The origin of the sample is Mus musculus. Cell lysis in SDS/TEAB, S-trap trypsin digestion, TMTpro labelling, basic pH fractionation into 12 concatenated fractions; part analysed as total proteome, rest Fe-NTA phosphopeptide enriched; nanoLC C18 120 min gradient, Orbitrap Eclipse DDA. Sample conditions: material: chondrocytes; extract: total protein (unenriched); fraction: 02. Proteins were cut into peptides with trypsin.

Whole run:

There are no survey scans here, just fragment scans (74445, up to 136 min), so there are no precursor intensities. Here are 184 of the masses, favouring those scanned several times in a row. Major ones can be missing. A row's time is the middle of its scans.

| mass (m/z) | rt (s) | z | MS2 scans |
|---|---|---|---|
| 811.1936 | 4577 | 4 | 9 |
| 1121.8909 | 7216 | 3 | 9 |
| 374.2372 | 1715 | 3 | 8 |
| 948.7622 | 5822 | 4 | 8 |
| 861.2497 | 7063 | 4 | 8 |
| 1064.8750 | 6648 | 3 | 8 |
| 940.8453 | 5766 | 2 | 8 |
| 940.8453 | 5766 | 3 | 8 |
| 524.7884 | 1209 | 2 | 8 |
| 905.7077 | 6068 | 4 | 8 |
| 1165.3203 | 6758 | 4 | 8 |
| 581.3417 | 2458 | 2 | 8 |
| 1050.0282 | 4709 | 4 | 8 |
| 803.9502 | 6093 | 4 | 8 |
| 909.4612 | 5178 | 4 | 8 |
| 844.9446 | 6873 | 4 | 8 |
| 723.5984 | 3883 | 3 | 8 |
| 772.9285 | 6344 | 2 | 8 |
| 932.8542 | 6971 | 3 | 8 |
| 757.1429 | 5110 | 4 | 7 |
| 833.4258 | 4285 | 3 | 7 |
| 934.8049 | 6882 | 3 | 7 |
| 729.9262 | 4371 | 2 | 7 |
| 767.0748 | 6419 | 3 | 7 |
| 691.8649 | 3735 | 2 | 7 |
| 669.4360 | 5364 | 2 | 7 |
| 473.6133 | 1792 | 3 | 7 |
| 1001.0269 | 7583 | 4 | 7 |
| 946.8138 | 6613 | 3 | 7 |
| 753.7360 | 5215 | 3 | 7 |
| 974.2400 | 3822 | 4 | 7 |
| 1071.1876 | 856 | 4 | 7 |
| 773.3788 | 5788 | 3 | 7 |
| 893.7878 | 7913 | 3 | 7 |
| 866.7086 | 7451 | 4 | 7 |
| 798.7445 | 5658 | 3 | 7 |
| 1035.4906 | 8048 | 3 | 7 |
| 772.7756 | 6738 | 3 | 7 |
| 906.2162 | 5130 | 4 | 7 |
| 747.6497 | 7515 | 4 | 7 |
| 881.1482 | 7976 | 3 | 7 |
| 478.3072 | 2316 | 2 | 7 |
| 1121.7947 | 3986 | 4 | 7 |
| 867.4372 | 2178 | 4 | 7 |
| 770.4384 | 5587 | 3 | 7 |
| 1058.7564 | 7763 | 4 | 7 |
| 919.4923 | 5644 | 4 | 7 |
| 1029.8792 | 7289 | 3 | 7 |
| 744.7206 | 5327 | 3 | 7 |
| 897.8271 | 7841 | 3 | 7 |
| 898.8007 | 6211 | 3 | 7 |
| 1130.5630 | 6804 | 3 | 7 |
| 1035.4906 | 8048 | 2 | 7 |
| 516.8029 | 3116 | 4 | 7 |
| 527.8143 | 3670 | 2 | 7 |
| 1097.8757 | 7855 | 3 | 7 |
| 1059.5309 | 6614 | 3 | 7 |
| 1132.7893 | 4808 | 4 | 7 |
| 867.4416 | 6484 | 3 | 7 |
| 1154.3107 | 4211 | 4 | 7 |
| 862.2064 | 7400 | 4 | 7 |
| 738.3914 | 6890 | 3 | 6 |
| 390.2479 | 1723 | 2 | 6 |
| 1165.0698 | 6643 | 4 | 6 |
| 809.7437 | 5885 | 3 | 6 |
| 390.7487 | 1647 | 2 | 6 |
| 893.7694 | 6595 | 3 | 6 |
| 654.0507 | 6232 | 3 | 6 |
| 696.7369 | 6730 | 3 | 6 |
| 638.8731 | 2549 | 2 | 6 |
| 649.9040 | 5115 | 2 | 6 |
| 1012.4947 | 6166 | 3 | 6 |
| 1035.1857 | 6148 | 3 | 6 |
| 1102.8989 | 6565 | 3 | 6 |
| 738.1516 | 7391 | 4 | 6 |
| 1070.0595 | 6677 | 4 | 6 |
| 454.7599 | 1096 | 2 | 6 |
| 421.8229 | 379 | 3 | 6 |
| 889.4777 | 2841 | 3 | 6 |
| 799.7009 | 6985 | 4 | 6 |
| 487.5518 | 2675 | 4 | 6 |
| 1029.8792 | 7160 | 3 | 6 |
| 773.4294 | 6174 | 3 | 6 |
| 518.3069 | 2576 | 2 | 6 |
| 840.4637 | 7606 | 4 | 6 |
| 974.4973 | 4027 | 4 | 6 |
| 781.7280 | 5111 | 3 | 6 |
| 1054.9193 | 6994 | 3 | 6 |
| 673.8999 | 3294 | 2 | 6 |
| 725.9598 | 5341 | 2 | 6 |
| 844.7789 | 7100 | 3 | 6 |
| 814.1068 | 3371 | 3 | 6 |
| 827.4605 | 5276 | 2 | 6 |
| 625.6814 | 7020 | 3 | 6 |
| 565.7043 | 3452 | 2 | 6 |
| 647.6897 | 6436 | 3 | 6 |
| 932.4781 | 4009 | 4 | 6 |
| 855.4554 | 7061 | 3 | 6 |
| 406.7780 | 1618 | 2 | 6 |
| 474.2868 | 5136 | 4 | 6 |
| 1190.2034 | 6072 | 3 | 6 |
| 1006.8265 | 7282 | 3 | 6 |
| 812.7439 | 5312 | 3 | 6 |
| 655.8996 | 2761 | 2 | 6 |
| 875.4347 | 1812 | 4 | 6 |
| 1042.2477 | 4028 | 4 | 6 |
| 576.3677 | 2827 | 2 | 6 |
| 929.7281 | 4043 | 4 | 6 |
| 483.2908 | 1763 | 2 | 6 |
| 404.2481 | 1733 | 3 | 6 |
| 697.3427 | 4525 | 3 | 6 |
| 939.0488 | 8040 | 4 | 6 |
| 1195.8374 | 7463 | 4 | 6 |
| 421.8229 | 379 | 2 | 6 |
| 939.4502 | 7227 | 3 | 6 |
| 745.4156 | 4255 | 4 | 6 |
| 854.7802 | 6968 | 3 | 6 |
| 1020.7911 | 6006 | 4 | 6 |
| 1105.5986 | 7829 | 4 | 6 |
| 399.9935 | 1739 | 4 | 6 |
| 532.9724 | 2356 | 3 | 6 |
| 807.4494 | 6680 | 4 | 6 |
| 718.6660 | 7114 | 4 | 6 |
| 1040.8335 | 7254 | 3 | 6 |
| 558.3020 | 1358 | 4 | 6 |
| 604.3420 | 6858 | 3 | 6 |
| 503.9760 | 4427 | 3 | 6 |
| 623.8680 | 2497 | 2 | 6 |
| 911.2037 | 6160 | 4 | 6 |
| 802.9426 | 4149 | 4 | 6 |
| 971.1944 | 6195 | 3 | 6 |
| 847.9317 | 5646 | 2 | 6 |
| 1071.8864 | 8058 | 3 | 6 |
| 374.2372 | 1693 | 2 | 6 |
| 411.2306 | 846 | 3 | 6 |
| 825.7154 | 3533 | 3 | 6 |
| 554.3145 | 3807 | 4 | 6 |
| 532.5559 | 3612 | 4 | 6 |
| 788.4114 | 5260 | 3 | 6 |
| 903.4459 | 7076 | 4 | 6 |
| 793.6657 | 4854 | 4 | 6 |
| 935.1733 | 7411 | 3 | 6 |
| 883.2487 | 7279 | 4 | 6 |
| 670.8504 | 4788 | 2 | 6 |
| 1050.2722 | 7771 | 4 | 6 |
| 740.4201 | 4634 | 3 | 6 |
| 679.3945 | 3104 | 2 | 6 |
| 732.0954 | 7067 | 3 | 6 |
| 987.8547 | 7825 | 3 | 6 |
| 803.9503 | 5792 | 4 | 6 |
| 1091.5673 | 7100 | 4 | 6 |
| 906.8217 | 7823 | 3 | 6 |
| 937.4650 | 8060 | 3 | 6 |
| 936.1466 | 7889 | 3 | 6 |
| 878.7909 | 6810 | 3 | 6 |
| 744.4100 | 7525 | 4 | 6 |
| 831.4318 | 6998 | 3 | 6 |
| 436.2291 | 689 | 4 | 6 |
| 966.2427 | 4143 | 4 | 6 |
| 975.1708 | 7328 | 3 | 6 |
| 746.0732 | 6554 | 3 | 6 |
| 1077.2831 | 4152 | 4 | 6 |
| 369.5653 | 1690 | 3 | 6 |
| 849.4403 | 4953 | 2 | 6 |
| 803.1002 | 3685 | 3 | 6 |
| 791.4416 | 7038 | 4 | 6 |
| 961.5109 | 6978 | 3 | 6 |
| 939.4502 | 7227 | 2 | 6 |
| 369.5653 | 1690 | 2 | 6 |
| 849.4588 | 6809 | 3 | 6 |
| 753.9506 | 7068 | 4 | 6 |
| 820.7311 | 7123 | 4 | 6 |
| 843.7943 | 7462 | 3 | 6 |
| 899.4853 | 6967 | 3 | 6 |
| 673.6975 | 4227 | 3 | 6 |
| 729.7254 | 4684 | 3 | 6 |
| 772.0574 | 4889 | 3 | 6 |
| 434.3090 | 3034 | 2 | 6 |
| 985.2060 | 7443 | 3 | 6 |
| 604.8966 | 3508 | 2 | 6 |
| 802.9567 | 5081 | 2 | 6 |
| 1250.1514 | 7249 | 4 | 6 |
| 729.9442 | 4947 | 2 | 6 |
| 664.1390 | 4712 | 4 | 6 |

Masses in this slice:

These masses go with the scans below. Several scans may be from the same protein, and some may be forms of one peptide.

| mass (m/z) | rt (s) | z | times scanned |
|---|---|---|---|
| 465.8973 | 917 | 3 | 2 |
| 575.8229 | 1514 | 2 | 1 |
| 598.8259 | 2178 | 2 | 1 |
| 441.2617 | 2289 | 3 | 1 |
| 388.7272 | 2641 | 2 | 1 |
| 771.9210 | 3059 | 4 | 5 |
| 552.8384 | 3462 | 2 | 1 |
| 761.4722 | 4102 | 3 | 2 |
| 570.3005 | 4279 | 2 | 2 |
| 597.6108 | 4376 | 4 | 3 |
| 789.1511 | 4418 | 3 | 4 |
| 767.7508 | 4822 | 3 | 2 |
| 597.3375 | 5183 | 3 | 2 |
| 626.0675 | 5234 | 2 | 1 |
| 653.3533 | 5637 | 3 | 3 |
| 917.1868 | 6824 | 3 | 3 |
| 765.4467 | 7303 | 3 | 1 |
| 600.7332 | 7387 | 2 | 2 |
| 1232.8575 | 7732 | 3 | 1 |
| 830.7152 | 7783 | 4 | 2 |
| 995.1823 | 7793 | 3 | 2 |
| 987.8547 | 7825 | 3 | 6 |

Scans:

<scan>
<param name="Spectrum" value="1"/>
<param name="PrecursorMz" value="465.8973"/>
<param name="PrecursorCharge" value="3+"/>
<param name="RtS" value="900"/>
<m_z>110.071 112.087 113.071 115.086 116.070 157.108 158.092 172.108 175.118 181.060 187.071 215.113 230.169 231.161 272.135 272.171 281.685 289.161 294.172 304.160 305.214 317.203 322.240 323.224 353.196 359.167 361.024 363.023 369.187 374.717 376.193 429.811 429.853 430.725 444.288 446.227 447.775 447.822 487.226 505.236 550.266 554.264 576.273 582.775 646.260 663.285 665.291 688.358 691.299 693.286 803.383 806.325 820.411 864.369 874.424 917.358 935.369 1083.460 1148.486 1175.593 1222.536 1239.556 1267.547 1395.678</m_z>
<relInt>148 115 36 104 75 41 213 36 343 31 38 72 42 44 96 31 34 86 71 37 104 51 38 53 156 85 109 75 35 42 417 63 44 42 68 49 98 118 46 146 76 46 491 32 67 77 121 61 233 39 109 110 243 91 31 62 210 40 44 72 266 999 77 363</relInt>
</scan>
Fragment matches: 175.118 = y1+ +R | 289.161 = y3+ +GG | 376.193 = y4+ +S | 505.236 = y5+ +E | 576.273 = y6+ +A | 691.299 = y7+ +D | 806.325 = y8+ +D | 935.369 = y9+ +E | 231.161 = b1++ +[TMTpro]-R | 353.196 = b3++ +ED | 820.411 = b4+ +D | 446.227 = b5++ +A | 554.264 = b7++ +ES | 582.775 = b8++ +G | 157.108 = y1-H2O+ | 158.092 = y1-NH3+ | 215.113 = y2-NH3+ | 272.135 = y3-NH3+ | 359.167 = y4-NH3+ | 487.226 = y5-H2O+ | 917.358 = y9-H2O+ | 688.358 = b3-NH3+ | 803.383 = b4-NH3+ | 874.424 = b5-NH3+ | 1395.678 = p+ | 187.071 = DA internal | 112.087 = Imm-R-NH3 | 305.214 = tag ion
Possible peptides: {"[TMTpro]-REDDAESGGR": "99%"}

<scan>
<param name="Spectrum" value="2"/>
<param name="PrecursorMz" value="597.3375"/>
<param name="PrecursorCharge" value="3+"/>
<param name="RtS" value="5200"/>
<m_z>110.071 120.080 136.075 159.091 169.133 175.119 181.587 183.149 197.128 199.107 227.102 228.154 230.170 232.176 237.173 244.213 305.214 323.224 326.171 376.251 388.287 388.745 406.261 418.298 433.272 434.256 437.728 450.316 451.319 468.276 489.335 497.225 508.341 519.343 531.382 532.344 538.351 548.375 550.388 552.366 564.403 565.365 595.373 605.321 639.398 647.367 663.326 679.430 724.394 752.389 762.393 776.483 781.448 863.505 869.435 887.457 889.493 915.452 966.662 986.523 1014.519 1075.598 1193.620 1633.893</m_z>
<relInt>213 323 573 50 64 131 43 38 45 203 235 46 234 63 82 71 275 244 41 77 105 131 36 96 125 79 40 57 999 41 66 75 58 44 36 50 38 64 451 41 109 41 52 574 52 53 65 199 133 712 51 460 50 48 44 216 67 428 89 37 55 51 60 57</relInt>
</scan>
Fragment matches: 451.319 = y1+ +K[TMTpro] | 550.388 = y2+ +V | 679.430 = y3+ +E | 776.483 = y4+ +P | 388.745 = y4++ | 433.272 = b1+ +[TMTpro]-Q | 605.321 = b3+ +GD | 752.389 = b4+ +F | 915.452 = b5+ +Y | 1014.519 = b6+ +V | 724.394 = a4+ | 887.457 = a5+ | 986.523 = a6+ | 169.133 = VP-CO internal | 197.128 = VP internal | 199.107 = PE-CO internal | 227.102 = PE internal | 326.171 = VPE internal | 120.080 = Imm-F | 136.075 = Imm-Y | 305.214 = tag ion
Possible peptides: {"[TMTpro]-QGDFYVPEVK[TMTpro]": "99%"}

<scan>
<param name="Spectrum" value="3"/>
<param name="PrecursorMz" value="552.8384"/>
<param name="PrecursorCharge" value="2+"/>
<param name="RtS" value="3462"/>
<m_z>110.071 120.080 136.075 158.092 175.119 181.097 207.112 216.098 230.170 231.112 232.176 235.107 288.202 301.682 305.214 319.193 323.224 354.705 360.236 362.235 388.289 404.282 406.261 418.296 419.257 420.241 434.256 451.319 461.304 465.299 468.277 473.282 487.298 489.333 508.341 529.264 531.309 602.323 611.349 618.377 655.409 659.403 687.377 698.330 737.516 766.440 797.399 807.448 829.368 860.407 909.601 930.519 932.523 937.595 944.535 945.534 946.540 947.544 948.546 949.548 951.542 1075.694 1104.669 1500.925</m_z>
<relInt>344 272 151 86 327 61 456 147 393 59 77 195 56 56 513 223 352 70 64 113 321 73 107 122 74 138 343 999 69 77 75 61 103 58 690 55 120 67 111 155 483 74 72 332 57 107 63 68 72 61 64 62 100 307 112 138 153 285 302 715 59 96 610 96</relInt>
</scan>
Fragment matches: 175.119 = y1+ +R | 487.298 = y4+ +IQA | 687.377 = y6+ +AE | 418.296 = b1+ +[TMTpro]-I | 489.333 = b2+ +A | 618.377 = b3+ +E | 158.092 = y1-NH3+ | 1104.669 = p+ | 305.214 = tag ion
Possible peptides: {"[TMTpro]-IAEIQAR": "40%", "[TMTpro]-LAELQAR": "40%"}

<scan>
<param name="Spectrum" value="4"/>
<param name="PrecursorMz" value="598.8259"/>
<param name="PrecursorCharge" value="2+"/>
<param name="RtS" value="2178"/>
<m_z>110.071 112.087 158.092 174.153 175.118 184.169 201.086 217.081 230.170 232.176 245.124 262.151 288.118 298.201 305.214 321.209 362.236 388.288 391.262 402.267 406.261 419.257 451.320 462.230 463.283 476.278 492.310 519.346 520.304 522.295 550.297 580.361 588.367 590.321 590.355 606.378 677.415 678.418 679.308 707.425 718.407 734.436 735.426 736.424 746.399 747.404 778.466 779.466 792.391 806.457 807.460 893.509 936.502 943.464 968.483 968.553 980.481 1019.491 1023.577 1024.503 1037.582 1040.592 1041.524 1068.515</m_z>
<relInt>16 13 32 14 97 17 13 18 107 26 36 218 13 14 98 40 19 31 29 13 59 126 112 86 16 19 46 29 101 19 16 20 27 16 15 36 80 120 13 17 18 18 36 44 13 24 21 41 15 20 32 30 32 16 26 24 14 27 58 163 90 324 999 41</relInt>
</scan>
Fragment matches: 175.118 = y1+ +R | 262.151 = y2+ +S | 462.230 = y4+ +AE | 406.261 = b1+ +[TMTpro]-T | 519.346 = b2+ +I | 606.378 = b3+ +S | 735.426 = b4+ +E | 806.457 = b5+ +A | 158.092 = y1-NH3+ | 245.124 = y2-NH3+ | 588.367 = b3-H2O+ | 707.425 = a4+ | 778.466 = a5+ | 112.087 = Imm-R-NH3 | 305.214 = tag ion
Possible peptides: {"[TMTpro]-TISEAESR": "99%"}

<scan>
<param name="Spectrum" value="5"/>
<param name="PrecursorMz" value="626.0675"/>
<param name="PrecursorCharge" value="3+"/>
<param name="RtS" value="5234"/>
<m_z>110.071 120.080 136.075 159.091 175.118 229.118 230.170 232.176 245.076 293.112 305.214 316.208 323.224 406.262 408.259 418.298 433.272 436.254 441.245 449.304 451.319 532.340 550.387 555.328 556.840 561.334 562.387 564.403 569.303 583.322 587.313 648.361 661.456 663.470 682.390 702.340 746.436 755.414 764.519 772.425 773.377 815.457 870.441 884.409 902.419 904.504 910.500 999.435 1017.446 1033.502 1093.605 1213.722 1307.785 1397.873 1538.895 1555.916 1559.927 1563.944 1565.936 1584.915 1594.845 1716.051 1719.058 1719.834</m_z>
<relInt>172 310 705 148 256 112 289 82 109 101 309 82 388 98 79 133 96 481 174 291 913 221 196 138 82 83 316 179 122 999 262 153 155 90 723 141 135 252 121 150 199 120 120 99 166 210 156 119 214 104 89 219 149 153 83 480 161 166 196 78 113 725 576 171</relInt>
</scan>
Fragment matches: 451.319 = y1+ +K[TMTpro] | 550.387 = y2+ +V | 663.470 = y3+ +L | 764.519 = y4+ +T | 556.840 = b7++ | 1213.722 = b8+ +T | 772.425 = b4-NH3+ | 305.214 = tag ion
Possible peptides: {"[TMTpro]-AQREPLLTLVK[TMTpro]": "80%", "[TMTpro]-QAREPLLTLVK[TMTpro]": "5%"}

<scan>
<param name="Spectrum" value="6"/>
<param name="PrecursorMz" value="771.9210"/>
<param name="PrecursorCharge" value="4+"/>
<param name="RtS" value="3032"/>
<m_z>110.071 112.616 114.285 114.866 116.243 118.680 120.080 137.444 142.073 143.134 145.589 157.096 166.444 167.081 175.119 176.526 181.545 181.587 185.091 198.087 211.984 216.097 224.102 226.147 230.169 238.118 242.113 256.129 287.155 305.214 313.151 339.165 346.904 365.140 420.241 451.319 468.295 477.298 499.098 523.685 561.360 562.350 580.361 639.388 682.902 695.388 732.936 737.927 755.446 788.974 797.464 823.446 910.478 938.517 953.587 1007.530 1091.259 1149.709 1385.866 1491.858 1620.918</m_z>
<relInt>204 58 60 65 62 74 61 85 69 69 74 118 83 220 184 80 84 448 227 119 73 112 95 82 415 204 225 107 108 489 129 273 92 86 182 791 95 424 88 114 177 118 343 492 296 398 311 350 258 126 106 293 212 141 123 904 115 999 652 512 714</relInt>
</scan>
Fragment matches: 451.319 = y1+ +K[TMTpro] | 580.361 = y2+ +E | 695.388 = y3+ +D | 823.446 = y5+ +GA | 910.478 = y6+ +S | 1007.530 = y7+ +P | 420.241 = b1+ +[TMTpro]-D | 953.587 = b3+ +K[TMTpro]T | 477.298 = b3++ | 1149.709 = b5+ +PV | 639.388 = b6++ +Q | 682.902 = b7++ +S | 1620.918 = b9+ +QQ | 938.517 = b12++ +PSA | 562.350 = y2-H2O+ | 468.295 = b3-H2O++ | 737.927 = b8-H2O++ | 157.096 = PS-CO internal | 167.081 = PS-H2O internal | 185.091 = PS internal | 198.087 = QS-H2O internal | 216.097 = QS internal | 224.102 = PSG-H2O internal | 238.118 = PSA-H2O internal | 242.113 = PSG internal | 256.129 = PSA internal | 313.151 = QPS internal | 305.214 = tag ion
Possible peptides: {"[TMTpro]-DK[TMTpro]TPVQSQQPSATTPSGADEK[TMTpro]": "99%"}

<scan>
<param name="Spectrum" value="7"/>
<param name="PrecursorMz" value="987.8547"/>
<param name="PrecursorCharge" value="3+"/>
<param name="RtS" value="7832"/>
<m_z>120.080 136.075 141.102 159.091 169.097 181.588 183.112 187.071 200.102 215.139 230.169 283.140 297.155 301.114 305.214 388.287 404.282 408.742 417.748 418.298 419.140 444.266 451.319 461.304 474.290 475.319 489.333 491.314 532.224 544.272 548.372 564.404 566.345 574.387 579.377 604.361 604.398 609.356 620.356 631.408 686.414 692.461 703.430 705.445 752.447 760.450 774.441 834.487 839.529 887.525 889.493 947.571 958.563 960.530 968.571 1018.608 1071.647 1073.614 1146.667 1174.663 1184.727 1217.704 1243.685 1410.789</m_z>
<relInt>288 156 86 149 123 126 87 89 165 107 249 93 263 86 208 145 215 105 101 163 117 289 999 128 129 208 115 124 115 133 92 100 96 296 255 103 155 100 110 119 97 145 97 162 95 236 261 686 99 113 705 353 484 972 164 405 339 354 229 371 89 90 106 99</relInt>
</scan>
Fragment matches: 544.272 = y6+ | 404.282 = b1+ +[TMTpro]-V | 491.314 = b2+ +S | 604.398 = b3+ +I | 705.445 = b4+ +T | 834.487 = b5+ +E | 947.571 = b6+ +L | 1018.608 = b7+ +A | 1146.667 = b8+ +Q | 1217.704 = b9+ +A | 159.091 = Imm-W | 305.214 = tag ion
Possible peptides: {"[TMTpro]-VSITELAQASNSLISWGQDLPAQASA": "90%"}

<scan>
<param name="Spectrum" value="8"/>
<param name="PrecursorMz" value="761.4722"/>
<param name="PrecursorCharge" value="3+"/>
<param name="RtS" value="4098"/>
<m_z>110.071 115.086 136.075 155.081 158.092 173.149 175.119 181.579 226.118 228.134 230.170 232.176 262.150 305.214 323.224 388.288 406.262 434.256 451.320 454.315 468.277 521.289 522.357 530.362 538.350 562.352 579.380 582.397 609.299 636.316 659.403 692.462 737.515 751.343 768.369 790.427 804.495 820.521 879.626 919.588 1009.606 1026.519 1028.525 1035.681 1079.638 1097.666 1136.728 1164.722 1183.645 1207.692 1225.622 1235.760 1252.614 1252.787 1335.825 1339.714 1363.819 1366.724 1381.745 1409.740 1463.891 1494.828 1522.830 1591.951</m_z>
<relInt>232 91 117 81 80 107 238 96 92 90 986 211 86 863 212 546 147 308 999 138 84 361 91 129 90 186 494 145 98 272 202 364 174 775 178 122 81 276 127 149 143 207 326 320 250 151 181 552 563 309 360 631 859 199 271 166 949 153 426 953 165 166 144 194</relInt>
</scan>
Fragment matches: 451.320 = y1+ +K[TMTpro] | 579.380 = y2+ +Q | 692.462 = y3+ +L | 820.521 = y4+ +Q | 919.588 = y5+ +V | 737.515 = b1+ +[TMTpro]-K[TMTpro] | 454.315 = b3++ +GI | 1035.681 = b4+ +Q | 1164.722 = b5+ +E | 1235.760 = b6+ +A | 1363.819 = b7+ +Q | 562.352 = y2-NH3+ | 879.626 = a3+ | 1136.728 = a5+ | 1335.825 = a7+ | 305.214 = tag ion
Possible peptides: {"[TMTpro]-K[TMTpro]GIQEAQVQLQK[TMTpro]": "99%"}

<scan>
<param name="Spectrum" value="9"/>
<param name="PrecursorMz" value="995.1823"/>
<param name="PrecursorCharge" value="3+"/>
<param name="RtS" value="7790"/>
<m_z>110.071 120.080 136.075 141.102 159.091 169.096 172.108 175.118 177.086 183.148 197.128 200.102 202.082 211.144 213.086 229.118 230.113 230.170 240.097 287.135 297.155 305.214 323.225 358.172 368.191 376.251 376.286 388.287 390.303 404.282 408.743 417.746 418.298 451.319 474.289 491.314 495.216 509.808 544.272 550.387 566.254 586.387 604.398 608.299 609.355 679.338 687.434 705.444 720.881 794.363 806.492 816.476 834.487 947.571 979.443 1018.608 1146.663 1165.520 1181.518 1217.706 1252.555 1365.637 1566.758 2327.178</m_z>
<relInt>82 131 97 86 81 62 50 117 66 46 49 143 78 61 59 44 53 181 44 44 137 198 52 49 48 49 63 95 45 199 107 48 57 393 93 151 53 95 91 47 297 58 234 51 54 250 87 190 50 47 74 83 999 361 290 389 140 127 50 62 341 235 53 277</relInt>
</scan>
Relative to scan 7, this peptide measures about 21.98 Da heavier. The peaks in common include that scan's b3+, b4+, b5+, b6+, b7+, b8+, b9+ and y6+.
Fragment matches: 177.086 = y2+ +SA | 544.272 = y6+ | 794.363 = y8+ +D[Cation:Na]L | 979.443 = y10+ +GQ | 1165.520 = y11+ +W | 1252.555 = y12+ +S | 1365.637 = y13+ +I | 404.282 = b1+ +[TMTpro]-V | 491.314 = b2+ +S | 604.398 = b3+ +I | 705.444 = b4+ +T | 834.487 = b5+ +E | 947.571 = b6+ +L | 1018.608 = b7+ +A | 1146.663 = b8+ +Q | 1217.706 = b9+ +A | 2327.178 = b19+ | 230.113 = y3-H2O+ | 358.172 = y4-H2O+ | 586.387 = b3-H2O+ | 687.434 = b4-H2O+ | 816.476 = b5-H2O+ | 376.286 = a1+ | 806.492 = a5+ | 141.102 = PA-CO internal | 169.096 = PA internal | 172.108 = AQ-CO internal | 183.148 = LP-CO internal | 200.102 = AQ internal | 202.082 = SN internal | 211.144 = LP internal | 287.135 = QAS internal | 297.155 = PAQ internal | 368.191 = PAQA internal | 159.091 = Imm-W | 305.214 = tag ion
Possible peptides: {"[TMTpro]-VSITELAQASNSLISWGQDLPAQASA + a sodium ion in place of a proton (+21.982 Da) (site open)": "90%"}

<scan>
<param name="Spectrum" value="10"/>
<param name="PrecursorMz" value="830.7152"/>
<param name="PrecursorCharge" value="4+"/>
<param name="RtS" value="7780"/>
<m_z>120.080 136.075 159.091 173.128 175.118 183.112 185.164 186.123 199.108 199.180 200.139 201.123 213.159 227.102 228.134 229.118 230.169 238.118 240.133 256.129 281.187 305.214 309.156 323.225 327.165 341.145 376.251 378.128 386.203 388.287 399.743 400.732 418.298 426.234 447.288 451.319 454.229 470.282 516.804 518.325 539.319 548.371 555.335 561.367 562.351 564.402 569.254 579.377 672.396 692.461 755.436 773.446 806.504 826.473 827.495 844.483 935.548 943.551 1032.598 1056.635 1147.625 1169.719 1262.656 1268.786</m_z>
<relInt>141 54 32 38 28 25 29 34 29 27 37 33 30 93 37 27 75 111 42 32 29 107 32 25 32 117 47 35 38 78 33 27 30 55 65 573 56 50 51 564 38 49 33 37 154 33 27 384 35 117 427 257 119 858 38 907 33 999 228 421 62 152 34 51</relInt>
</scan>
Fragment matches: 451.319 = y1+ +K[TMTpro] | 579.377 = y2+ +Q | 692.461 = y3+ +L | 806.504 = y4+ +N | 935.548 = y5+ +E | 1032.598 = y6+ +P | 516.804 = y6++ | 1147.625 = y7+ +D | 1262.656 = y8+ +D | 376.251 = b1+ +[TMTpro]-A | 447.288 = b2+ +A | 518.325 = b3+ +A | 672.396 = b5+ +PG | 773.446 = b6+ +T | 844.483 = b7+ +A | 943.551 = b8+ +V | 1056.635 = b9+ +L | 1169.719 = b10+ +L | 1268.786 = b11+ +V | 561.367 = y2-H2O+ | 562.351 = y2-NH3+ | 755.436 = b6-H2O+ | 173.128 = VT-CO internal | 183.112 = VT-H2O internal | 185.164 = VL-CO internal | 199.108 = PE-CO internal | 200.139 = NL-CO internal | 201.123 = VT internal | 213.159 = VL internal | 227.102 = PE internal | 228.134 = NL internal | 238.118 = PGT-H2O internal | 240.133 = AAP internal | 256.129 = PGT internal | 327.165 = APGT internal | 341.145 = PEN internal | 378.128 = FDD internal | 386.203 = VTAN internal | 426.234 = PGTAV internal | 454.229 = PENL internal | 539.319 = PGTAVL internal | 120.080 = Imm-F | 305.214 = tag ion
Possible peptides: {"[TMTpro]-AAAPGTAVLLVTANVGSLFDDPENLQK[TMTpro]": "99%"}

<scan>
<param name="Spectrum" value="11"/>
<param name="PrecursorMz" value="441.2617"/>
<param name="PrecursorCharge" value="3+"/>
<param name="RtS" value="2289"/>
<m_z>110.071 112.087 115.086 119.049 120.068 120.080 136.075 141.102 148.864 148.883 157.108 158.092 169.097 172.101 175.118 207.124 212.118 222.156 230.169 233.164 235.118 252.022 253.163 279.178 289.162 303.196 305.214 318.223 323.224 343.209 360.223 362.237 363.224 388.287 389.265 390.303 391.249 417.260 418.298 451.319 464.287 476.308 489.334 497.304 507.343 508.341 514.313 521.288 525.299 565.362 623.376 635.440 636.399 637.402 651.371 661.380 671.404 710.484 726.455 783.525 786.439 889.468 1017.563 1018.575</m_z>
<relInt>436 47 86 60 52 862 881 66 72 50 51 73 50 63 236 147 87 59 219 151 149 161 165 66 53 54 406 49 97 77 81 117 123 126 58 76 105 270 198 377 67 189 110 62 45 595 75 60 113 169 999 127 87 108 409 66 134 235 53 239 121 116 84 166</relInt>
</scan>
Fragment matches: 451.319 = y1+ +K[TMTpro] | 508.341 = y2+ +G | 671.404 = y3+ +Y | 417.260 = b3+ +FLR | 514.313 = b4+ +P | 651.371 = b5+ +H | 233.164 = a2+ | 389.265 = a3+ | 623.376 = a5+ | 110.071 = Imm-H | 112.087 = Imm-R-NH3 | 120.080 = Imm-F | 136.075 = Imm-Y | 305.214 = tag ion
Possible peptides: {"FLRPHYGK[TMTpro]": "98%"}

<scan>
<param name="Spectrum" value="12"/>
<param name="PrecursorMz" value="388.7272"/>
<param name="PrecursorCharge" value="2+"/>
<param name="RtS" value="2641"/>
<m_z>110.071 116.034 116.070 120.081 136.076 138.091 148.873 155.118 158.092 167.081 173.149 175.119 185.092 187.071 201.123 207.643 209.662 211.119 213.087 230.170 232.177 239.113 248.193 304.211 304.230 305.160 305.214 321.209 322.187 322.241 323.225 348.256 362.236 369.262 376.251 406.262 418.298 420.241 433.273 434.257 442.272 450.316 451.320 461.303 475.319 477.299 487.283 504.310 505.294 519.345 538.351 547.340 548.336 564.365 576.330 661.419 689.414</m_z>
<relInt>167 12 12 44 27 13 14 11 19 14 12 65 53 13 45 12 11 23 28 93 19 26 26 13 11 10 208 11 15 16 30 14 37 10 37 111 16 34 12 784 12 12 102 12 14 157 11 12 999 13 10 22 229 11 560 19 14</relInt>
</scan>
Fragment matches: none made
Possible peptides: not identified

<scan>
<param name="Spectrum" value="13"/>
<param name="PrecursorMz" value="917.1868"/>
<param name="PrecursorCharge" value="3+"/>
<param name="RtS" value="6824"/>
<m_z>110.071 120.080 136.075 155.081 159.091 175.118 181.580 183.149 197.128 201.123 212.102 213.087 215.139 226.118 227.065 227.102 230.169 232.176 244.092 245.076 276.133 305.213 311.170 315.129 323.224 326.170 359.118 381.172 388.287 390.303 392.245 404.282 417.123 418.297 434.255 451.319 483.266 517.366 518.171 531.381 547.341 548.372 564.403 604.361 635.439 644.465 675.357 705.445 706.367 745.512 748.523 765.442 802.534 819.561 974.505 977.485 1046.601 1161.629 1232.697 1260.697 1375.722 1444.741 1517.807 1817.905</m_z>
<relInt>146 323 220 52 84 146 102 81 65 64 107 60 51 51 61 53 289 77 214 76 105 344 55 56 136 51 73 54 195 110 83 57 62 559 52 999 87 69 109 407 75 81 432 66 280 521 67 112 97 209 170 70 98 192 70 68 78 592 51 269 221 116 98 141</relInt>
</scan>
Fragment matches: 451.319 = y1+ +K[TMTpro] | 564.403 = y2+ +I | 635.439 = y3+ +A | 748.523 = y4+ +L | 819.561 = y5+ +A | 974.505 = y15++ | 418.297 = b1+ +[TMTpro]-I | 531.381 = b2+ +I | 644.465 = b3+ +I | 745.512 = b4+ +T | 802.534 = b5+ +G | 1046.601 = b7+ +DE | 1161.629 = b8+ +D | 1260.697 = b9+ +V | 1375.722 = b10+ +D | 1817.905 = b14+ | 390.303 = a1+ | 1232.697 = a9+ | 197.128 = IT-H2O internal | 215.139 = IT internal | 227.065 = DE-H2O internal | 244.092 = DQ internal | 245.076 = DE internal | 315.129 = DQA internal | 359.118 = DQD internal | 417.123 = GDED internal | 305.213 = tag ion
Possible peptides: {"[TMTpro]-IIITGDEDVDQDQALALAIK[TMTpro]": "99%"}

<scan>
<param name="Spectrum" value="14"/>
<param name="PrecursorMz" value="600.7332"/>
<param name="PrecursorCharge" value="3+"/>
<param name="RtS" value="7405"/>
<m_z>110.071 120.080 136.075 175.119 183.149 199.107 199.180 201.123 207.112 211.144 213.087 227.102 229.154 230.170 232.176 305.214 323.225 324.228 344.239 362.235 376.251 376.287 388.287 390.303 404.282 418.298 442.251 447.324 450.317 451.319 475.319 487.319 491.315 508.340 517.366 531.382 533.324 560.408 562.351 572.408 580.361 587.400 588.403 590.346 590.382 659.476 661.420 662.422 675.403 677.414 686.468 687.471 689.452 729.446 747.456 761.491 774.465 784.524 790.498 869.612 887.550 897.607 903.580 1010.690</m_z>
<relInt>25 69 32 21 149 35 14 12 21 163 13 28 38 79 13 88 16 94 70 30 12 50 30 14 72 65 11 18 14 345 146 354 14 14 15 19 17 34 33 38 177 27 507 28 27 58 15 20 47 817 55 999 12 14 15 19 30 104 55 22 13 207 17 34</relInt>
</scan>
Fragment matches: 451.319 = y1+ +K[TMTpro] | 580.361 = y2+ +E | 677.414 = y3+ +P | 790.498 = y4+ +L | 903.580 = y5+ +L | 362.235 = b1+ +[TMTpro]-G | 475.319 = b2+ +L | 588.403 = b3+ +L | 687.471 = b4+ +V | 784.524 = b5+ +P | 897.607 = b6+ +I | 1010.690 = b7+ +L | 562.351 = y2-H2O+ | 447.324 = a2+ | 560.408 = a3+ | 659.476 = a4+ | 869.612 = a6+ | 183.149 = PI-CO internal | 199.107 = PE-CO internal | 211.144 = PI internal | 227.102 = PE internal | 324.228 = PIL internal | 305.214 = tag ion
Possible peptides: {"[TMTpro]-GLLVPILLPEK[TMTpro]": "99%"}

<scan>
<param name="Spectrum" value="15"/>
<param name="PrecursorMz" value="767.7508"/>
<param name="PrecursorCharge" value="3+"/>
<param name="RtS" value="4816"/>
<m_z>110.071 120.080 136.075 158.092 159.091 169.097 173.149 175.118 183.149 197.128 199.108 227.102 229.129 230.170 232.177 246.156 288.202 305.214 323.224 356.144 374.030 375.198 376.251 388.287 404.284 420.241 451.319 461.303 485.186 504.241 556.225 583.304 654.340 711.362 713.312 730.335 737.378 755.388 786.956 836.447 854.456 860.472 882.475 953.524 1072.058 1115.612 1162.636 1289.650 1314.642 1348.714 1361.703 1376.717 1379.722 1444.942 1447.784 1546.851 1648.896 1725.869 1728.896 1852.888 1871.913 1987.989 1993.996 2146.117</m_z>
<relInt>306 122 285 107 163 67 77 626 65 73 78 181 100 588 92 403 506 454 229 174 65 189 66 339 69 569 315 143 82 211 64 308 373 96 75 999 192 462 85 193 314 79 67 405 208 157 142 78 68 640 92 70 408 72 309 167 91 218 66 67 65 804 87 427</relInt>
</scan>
Fragment matches: 175.118 = y1+ +R | 246.156 = y2+ +A | 375.198 = y3+ +E | 504.241 = y4+ +E | 730.335 = y6+ +PE | 1162.636 = y7+ +K[TMTpro] | 1348.714 = y8+ +W | 1447.784 = y9+ +V | 1546.851 = y10+ +V | 420.241 = b1+ +[TMTpro]-D | 583.304 = b2+ +Y | 654.340 = b3+ +A | 755.388 = b4+ +T | 854.456 = b5+ +V | 953.524 = b6+ +V | 158.092 = y1-NH3+ | 229.129 = y2-NH3+ | 713.312 = y6-NH3+ | 737.378 = b4-H2O+ | 836.447 = b5-H2O+ | 199.108 = PE-CO internal | 227.102 = PE internal | 356.144 = PEE internal | 485.186 = PEEE internal | 556.225 = PEEEA internal | 136.075 = Imm-Y | 159.091 = Imm-W | 305.214 = tag ion
Possible peptides: {"[TMTpro]-DYATVVWK[TMTpro]PEEEAR": "99%"}

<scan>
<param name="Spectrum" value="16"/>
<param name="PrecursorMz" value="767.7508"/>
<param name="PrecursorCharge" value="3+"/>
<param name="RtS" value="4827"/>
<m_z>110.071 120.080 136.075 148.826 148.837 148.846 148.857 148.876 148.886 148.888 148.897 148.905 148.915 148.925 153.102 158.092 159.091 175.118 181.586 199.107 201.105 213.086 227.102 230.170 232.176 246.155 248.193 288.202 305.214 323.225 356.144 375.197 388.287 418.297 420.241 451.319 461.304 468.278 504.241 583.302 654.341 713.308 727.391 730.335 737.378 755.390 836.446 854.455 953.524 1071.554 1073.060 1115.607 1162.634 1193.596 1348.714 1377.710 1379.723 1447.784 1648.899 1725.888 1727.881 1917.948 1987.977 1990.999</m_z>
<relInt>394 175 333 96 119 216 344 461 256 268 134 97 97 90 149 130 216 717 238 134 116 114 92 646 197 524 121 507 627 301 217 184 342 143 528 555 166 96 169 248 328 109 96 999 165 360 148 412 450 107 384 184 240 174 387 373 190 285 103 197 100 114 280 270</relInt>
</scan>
Same precursor as scan 15 and at about the same time. The peaks in common include that scan's y1+, y2+, y3+, y4+, y6+, y7+, y8+ and y9+.
Fragment matches: 175.118 = y1+ +R | 246.155 = y2+ +A | 375.197 = y3+ +E | 504.241 = y4+ +E | 730.335 = y6+ +PE | 1162.634 = y7+ +K[TMTpro] | 1348.714 = y8+ +W | 1447.784 = y9+ +V | 420.241 = b1+ +[TMTpro]-D | 583.302 = b2+ +Y | 654.341 = b3+ +A | 755.390 = b4+ +T | 854.455 = b5+ +V | 953.524 = b6+ +V | 158.092 = y1-NH3+ | 713.308 = y6-NH3+ | 737.378 = b4-H2O+ | 836.446 = b5-H2O+ | 727.391 = a4+ | 199.107 = PE-CO internal | 227.102 = PE internal | 356.144 = PEE internal | 136.075 = Imm-Y | 159.091 = Imm-W | 305.214 = tag ion
Possible peptides: {"[TMTpro]-DYATVVWK[TMTpro]PEEEAR": "99%"}

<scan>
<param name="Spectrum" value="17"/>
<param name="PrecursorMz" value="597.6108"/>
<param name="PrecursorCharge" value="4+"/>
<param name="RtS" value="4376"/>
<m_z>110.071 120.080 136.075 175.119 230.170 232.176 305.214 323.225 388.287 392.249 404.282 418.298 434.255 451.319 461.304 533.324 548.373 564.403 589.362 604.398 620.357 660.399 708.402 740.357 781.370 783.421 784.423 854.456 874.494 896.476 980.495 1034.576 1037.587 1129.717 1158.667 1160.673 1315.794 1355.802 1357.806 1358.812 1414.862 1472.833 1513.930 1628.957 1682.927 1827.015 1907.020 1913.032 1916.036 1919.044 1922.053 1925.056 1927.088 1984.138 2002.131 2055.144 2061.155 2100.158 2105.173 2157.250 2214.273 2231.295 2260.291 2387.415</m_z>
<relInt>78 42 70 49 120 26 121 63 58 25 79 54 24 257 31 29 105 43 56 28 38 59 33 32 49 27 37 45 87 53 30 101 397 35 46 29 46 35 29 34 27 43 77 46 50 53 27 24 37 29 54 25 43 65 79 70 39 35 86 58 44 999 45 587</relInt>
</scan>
Fragment matches: none made
Possible peptides: unidentified

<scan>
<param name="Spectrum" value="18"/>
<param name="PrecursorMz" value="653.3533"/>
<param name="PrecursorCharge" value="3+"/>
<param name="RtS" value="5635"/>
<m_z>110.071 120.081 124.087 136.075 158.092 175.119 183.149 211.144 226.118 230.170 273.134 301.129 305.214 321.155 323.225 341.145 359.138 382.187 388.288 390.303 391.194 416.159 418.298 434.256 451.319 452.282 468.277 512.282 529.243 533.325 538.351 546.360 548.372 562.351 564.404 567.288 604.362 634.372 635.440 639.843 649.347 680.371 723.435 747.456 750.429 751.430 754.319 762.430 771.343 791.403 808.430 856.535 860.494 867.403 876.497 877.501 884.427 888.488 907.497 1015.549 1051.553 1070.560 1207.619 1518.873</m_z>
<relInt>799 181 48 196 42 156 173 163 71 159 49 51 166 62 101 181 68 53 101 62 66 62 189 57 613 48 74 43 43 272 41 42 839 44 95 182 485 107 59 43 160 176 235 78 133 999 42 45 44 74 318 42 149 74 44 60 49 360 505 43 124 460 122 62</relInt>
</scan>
Fragment matches: 175.119 = y1+ +R | 567.288 = y5+ | 680.371 = y6+ +L | 808.430 = y7+ +Q | 907.497 = y8+ +V | 1070.560 = y9+ +Y | 1207.619 = y10+ +H | 418.298 = b1+ +[TMTpro]-I | 533.325 = b2+ +D | 604.362 = b3+ +A | 751.430 = b4+ +F | 888.488 = b5+ +H | 1051.553 = b6+ +Y | 639.843 = b8++ +VQ | 158.092 = y1-NH3+ | 321.155 = y2-NH3+ | 791.403 = y7-NH3+ | 390.303 = a1+ | 723.435 = a4+ | 860.494 = a5+ | 273.134 = HY-CO internal | 301.129 = HY internal | 391.194 = YVQ internal | 110.071 = Imm-H | 120.081 = Imm-F | 136.075 = Imm-Y | 305.214 = tag ion
Possible peptides: {"[TMTpro]-IDAFHYVQLGTAYR": "99%"}

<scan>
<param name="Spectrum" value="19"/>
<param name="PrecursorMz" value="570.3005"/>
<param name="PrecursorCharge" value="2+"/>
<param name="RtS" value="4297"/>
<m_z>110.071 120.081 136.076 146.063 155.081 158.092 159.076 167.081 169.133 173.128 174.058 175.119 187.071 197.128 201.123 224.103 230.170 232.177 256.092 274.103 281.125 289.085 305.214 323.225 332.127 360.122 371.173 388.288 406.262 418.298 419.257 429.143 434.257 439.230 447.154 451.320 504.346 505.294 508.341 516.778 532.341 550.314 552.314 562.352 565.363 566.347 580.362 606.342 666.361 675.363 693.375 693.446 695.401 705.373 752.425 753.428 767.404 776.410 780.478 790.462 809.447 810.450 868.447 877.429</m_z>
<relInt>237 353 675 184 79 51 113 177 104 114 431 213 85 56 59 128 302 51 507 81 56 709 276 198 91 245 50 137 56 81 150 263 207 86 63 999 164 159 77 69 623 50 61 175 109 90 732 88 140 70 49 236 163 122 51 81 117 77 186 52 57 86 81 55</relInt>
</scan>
Fragment matches: 451.320 = y1+ +K[TMTpro] | 580.362 = y2+ +E | 693.446 = y3+ +L | 780.478 = y4+ +S | 174.058 = b1+ +[Acetyl]-M | 289.085 = b2+ +D | 360.122 = b3+ +A | 447.154 = b4+ +S | 562.352 = y2-H2O+ | 429.143 = b4-H2O+ | 146.063 = a1+ | 332.127 = a3+ | 256.092 = DAS-H2O internal | 274.103 = DAS internal | 305.214 = tag ion
Possible peptides: {"[Acetyl]-MDASLEK[TMTpro]": "99%"}

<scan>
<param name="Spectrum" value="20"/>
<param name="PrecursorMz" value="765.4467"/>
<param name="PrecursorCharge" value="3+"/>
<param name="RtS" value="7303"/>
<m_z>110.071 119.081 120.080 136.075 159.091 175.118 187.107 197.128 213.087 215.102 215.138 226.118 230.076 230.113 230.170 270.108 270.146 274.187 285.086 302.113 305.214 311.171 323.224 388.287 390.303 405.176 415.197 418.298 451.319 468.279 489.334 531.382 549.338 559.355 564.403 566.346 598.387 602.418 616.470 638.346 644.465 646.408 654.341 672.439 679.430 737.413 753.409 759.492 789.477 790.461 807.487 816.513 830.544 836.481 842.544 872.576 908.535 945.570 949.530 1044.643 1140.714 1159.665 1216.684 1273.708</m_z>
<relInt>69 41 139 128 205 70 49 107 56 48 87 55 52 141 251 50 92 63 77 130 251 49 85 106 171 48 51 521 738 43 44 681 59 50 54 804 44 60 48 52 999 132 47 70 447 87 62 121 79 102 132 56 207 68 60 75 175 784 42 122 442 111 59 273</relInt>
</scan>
Fragment matches: 451.319 = y1+ +K[TMTpro] | 566.346 = y2+ +D | 679.430 = y3+ +I | 807.487 = y4+ +Q | 908.535 = y5+ +T | 418.298 = b1+ +[TMTpro]-I | 531.382 = b2+ +L | 644.465 = b3+ +L | 830.544 = b4+ +W | 945.570 = b5+ +D | 1044.643 = b6+ +V | 1159.665 = b7+ +D | 1216.684 = b8+ +G | 1273.708 = b9+ +G | 789.477 = y4-H2O+ | 790.461 = y4-NH3+ | 390.303 = a1+ | 616.470 = a3+ | 187.107 = DV-CO internal | 197.128 = LT-H2O internal | 215.102 = DV internal | 215.138 = LT internal | 230.076 = DGG internal | 230.113 = TQ internal | 302.113 = WD internal | 415.197 = LWD internal | 159.091 = Imm-W | 305.214 = tag ion
Possible peptides: {"[TMTpro]-ILLWDVDGGLTQIDK[TMTpro]": "99%"}

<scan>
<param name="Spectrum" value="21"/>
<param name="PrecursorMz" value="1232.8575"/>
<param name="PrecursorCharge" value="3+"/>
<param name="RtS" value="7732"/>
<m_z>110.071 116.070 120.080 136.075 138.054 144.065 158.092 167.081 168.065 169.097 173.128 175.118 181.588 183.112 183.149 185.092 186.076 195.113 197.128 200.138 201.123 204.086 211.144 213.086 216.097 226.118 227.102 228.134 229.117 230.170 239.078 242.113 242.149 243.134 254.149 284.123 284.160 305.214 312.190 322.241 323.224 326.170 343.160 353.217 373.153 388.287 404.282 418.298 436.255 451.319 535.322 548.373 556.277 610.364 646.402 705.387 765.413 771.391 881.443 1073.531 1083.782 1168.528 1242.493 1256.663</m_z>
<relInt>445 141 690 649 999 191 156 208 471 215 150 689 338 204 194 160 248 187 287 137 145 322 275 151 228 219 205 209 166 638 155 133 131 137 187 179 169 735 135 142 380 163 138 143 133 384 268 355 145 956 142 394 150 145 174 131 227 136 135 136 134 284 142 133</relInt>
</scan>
Fragment matches: none made
Possible peptides: no peptide assigned

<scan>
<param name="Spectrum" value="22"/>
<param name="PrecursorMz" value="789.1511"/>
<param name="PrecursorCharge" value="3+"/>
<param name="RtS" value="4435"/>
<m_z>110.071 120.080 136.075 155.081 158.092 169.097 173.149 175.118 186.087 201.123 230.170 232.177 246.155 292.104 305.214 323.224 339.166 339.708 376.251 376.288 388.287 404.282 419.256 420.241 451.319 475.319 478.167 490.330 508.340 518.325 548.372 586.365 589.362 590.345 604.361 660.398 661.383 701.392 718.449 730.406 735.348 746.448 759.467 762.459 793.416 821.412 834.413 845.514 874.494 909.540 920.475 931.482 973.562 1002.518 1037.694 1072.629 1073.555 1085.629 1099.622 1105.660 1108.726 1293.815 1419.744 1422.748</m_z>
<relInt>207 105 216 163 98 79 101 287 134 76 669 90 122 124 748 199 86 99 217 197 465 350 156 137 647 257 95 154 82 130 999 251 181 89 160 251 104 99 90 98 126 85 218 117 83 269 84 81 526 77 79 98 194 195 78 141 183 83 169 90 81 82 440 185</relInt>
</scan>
Fragment matches: 451.319 = y1+ +K[TMTpro] | 548.372 = y2+ +P | 1037.694 = y4+ +GK[TMTpro] | 1108.726 = y5+ +A | 1293.815 = y7+ +GQ | 404.282 = b1+ +[TMTpro]-V | 589.362 = b3+ +GQ | 660.398 = b4+ +A | 759.467 = b5+ +V | 874.494 = b6+ +D | 973.562 = b7+ +V | 1072.629 = b8+ +V | 909.540 = b13++ | 376.288 = a1+ | 305.214 = tag ion
Possible peptides: {"[TMTpro]-VGQAVDVVGQAGK[TMTpro]PK[TMTpro]": "99%"}
Probable second peptide in the scan: [TMTpro]-AVEGC[Carbamidomethyl]VSASQAATEDGQLLR, 3+, precursor 789.40. Ions: 175.118 = y1+ | 475.319 = b2+ | 586.365 = y5+ | 604.361 = b3+ | 661.383 = b4+ | 701.392 = y6+ | 821.412 = b5+ | 931.482 = y8+ | 1002.518 = y9+ | 1073.555 = y10+

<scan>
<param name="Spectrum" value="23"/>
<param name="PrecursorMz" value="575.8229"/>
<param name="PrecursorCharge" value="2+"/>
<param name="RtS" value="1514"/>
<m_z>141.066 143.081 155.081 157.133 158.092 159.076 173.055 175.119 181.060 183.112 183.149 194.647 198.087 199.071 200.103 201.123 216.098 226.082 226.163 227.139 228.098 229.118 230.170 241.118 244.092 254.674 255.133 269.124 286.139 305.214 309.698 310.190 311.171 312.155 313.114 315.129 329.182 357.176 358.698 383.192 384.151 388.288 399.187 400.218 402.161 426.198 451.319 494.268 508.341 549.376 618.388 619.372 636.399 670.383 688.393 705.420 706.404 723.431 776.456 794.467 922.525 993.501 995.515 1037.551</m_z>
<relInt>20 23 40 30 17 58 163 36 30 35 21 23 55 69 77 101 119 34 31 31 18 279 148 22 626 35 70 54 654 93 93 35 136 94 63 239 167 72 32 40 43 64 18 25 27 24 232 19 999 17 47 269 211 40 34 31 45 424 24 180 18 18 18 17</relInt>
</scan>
Fragment matches: 451.319 = y1+ +K[TMTpro] | 508.341 = y2+ +G | 636.399 = y3+ +Q | 723.431 = y4+ +S | 794.467 = y5+ +A | 922.525 = y7+ +GA | 1037.551 = y8+ +D | 229.118 = b2+ +ID | 286.139 = b3+ +G | 357.176 = b4+ +A | 618.388 = y3-H2O+ | 619.372 = y3-NH3+ | 705.420 = y4-H2O+ | 706.404 = y4-NH3+ | 776.456 = y5-H2O+ | 201.123 = a2+ | 329.182 = a4+ | 141.066 = AS-H2O internal | 143.081 = AA internal | 159.076 = AS internal | 173.055 = DG internal | 198.087 = SQ-H2O internal | 200.103 = GAA internal | 216.098 = SQ internal | 244.092 = DGA internal | 315.129 = DGAA internal | 305.214 = tag ion
Possible peptides: {"IDGAASQGK[TMTpro]": "99%"}

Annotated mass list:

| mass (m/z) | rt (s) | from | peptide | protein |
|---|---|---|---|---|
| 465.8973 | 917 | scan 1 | [TMTpro]-REDDAESGGR | Epb41l1 |
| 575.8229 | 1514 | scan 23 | IDGAASQGK[TMTpro] | Rheb |
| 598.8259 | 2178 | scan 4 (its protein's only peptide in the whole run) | [TMTpro]-TISEAESR | Tvp23b (rests on one peptide) |
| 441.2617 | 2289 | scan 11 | FLRPHYGK[TMTpro] | Psmd2 |
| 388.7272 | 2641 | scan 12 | unassigned | - |
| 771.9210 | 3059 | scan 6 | [TMTpro]-DK[TMTpro]TPVQSQQPSATTPSGADEK[TMTpro] | Psmd2 |
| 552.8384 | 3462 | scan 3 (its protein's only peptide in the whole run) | [TMTpro]-IAEIQAR (only a guess) | Ptprk (or a close relative), if the peptide is right (rests on one peptide) |
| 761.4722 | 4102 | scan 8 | [TMTpro]-K[TMTpro]GIQEAQVQLQK[TMTpro] | Pdxdc1 |
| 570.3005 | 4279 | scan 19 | [Acetyl]-MDASLEK[TMTpro] | Pdxdc1 |
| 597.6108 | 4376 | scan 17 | unassigned | - |
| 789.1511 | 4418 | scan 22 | [TMTpro]-VGQAVDVVGQAGK[TMTpro]PK[TMTpro] | Psmd2 |
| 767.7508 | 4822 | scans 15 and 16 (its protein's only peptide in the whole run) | [TMTpro]-DYATVVWK[TMTpro]PEEEAR | Cercam (rests on one peptide) |
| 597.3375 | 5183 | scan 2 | [TMTpro]-QGDFYVPEVK[TMTpro] | Tex264 |
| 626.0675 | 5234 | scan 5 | [TMTpro]-AQREPLLTLVK[TMTpro] (uncertain) | Psmd2, if the peptide is right |
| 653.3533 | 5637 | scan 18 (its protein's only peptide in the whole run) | [TMTpro]-IDAFHYVQLGTAYR | Nt5dc2 (rests on one peptide) |
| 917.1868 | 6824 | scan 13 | [TMTpro]-IIITGDEDVDQDQALALAIK[TMTpro] | Epb41l1 |
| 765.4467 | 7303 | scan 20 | [TMTpro]-ILLWDVDGGLTQIDK[TMTpro] | Psmd2 |
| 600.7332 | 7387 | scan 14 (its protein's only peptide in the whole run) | [TMTpro]-GLLVPILLPEK[TMTpro] | Mpdu1 (rests on one peptide) |
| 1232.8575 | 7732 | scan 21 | unassigned | - |
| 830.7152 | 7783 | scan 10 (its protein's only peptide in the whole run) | [TMTpro]-AAAPGTAVLLVTANVGSLFDDPENLQK[TMTpro] | Inpp5a (rests on one peptide) |
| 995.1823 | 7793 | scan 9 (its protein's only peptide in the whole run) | [TMTpro]-VSITELAQASNSLISWGQDLPAQASA, carrying a sodium ion in place of a proton (+21.982 Da) at an undetermined site | Ddrgk1 (rests on one peptide) |
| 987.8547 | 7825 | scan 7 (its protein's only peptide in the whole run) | [TMTpro]-VSITELAQASNSLISWGQDLPAQASA | Ddrgk1 (rests on one peptide) |

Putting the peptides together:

- Scans 1 and 13: 2 peptides of Band 4.1-like protein 1 (Epb41l1, Q9Z2H5). These scans cover residues 455-464 and 826-845 of its 879 residues.
- Scans 6, 11, 20 and 22: 4 peptides of 26S proteasome non-ATPase regulatory subunit 2 (Psmd2, Q8VDM4). These scans cover residues 7-27, 98-105, 417-431 and 846-860 of its 908 residues. Scan 5 may belong here too.
- Scans 8 and 19: 2 peptides of Pyridoxal-dependent decarboxylase domain-containing protein 1 (Pdxdc1, Q99K01). These scans cover residues 1-7 and 615-626 of its 787 residues.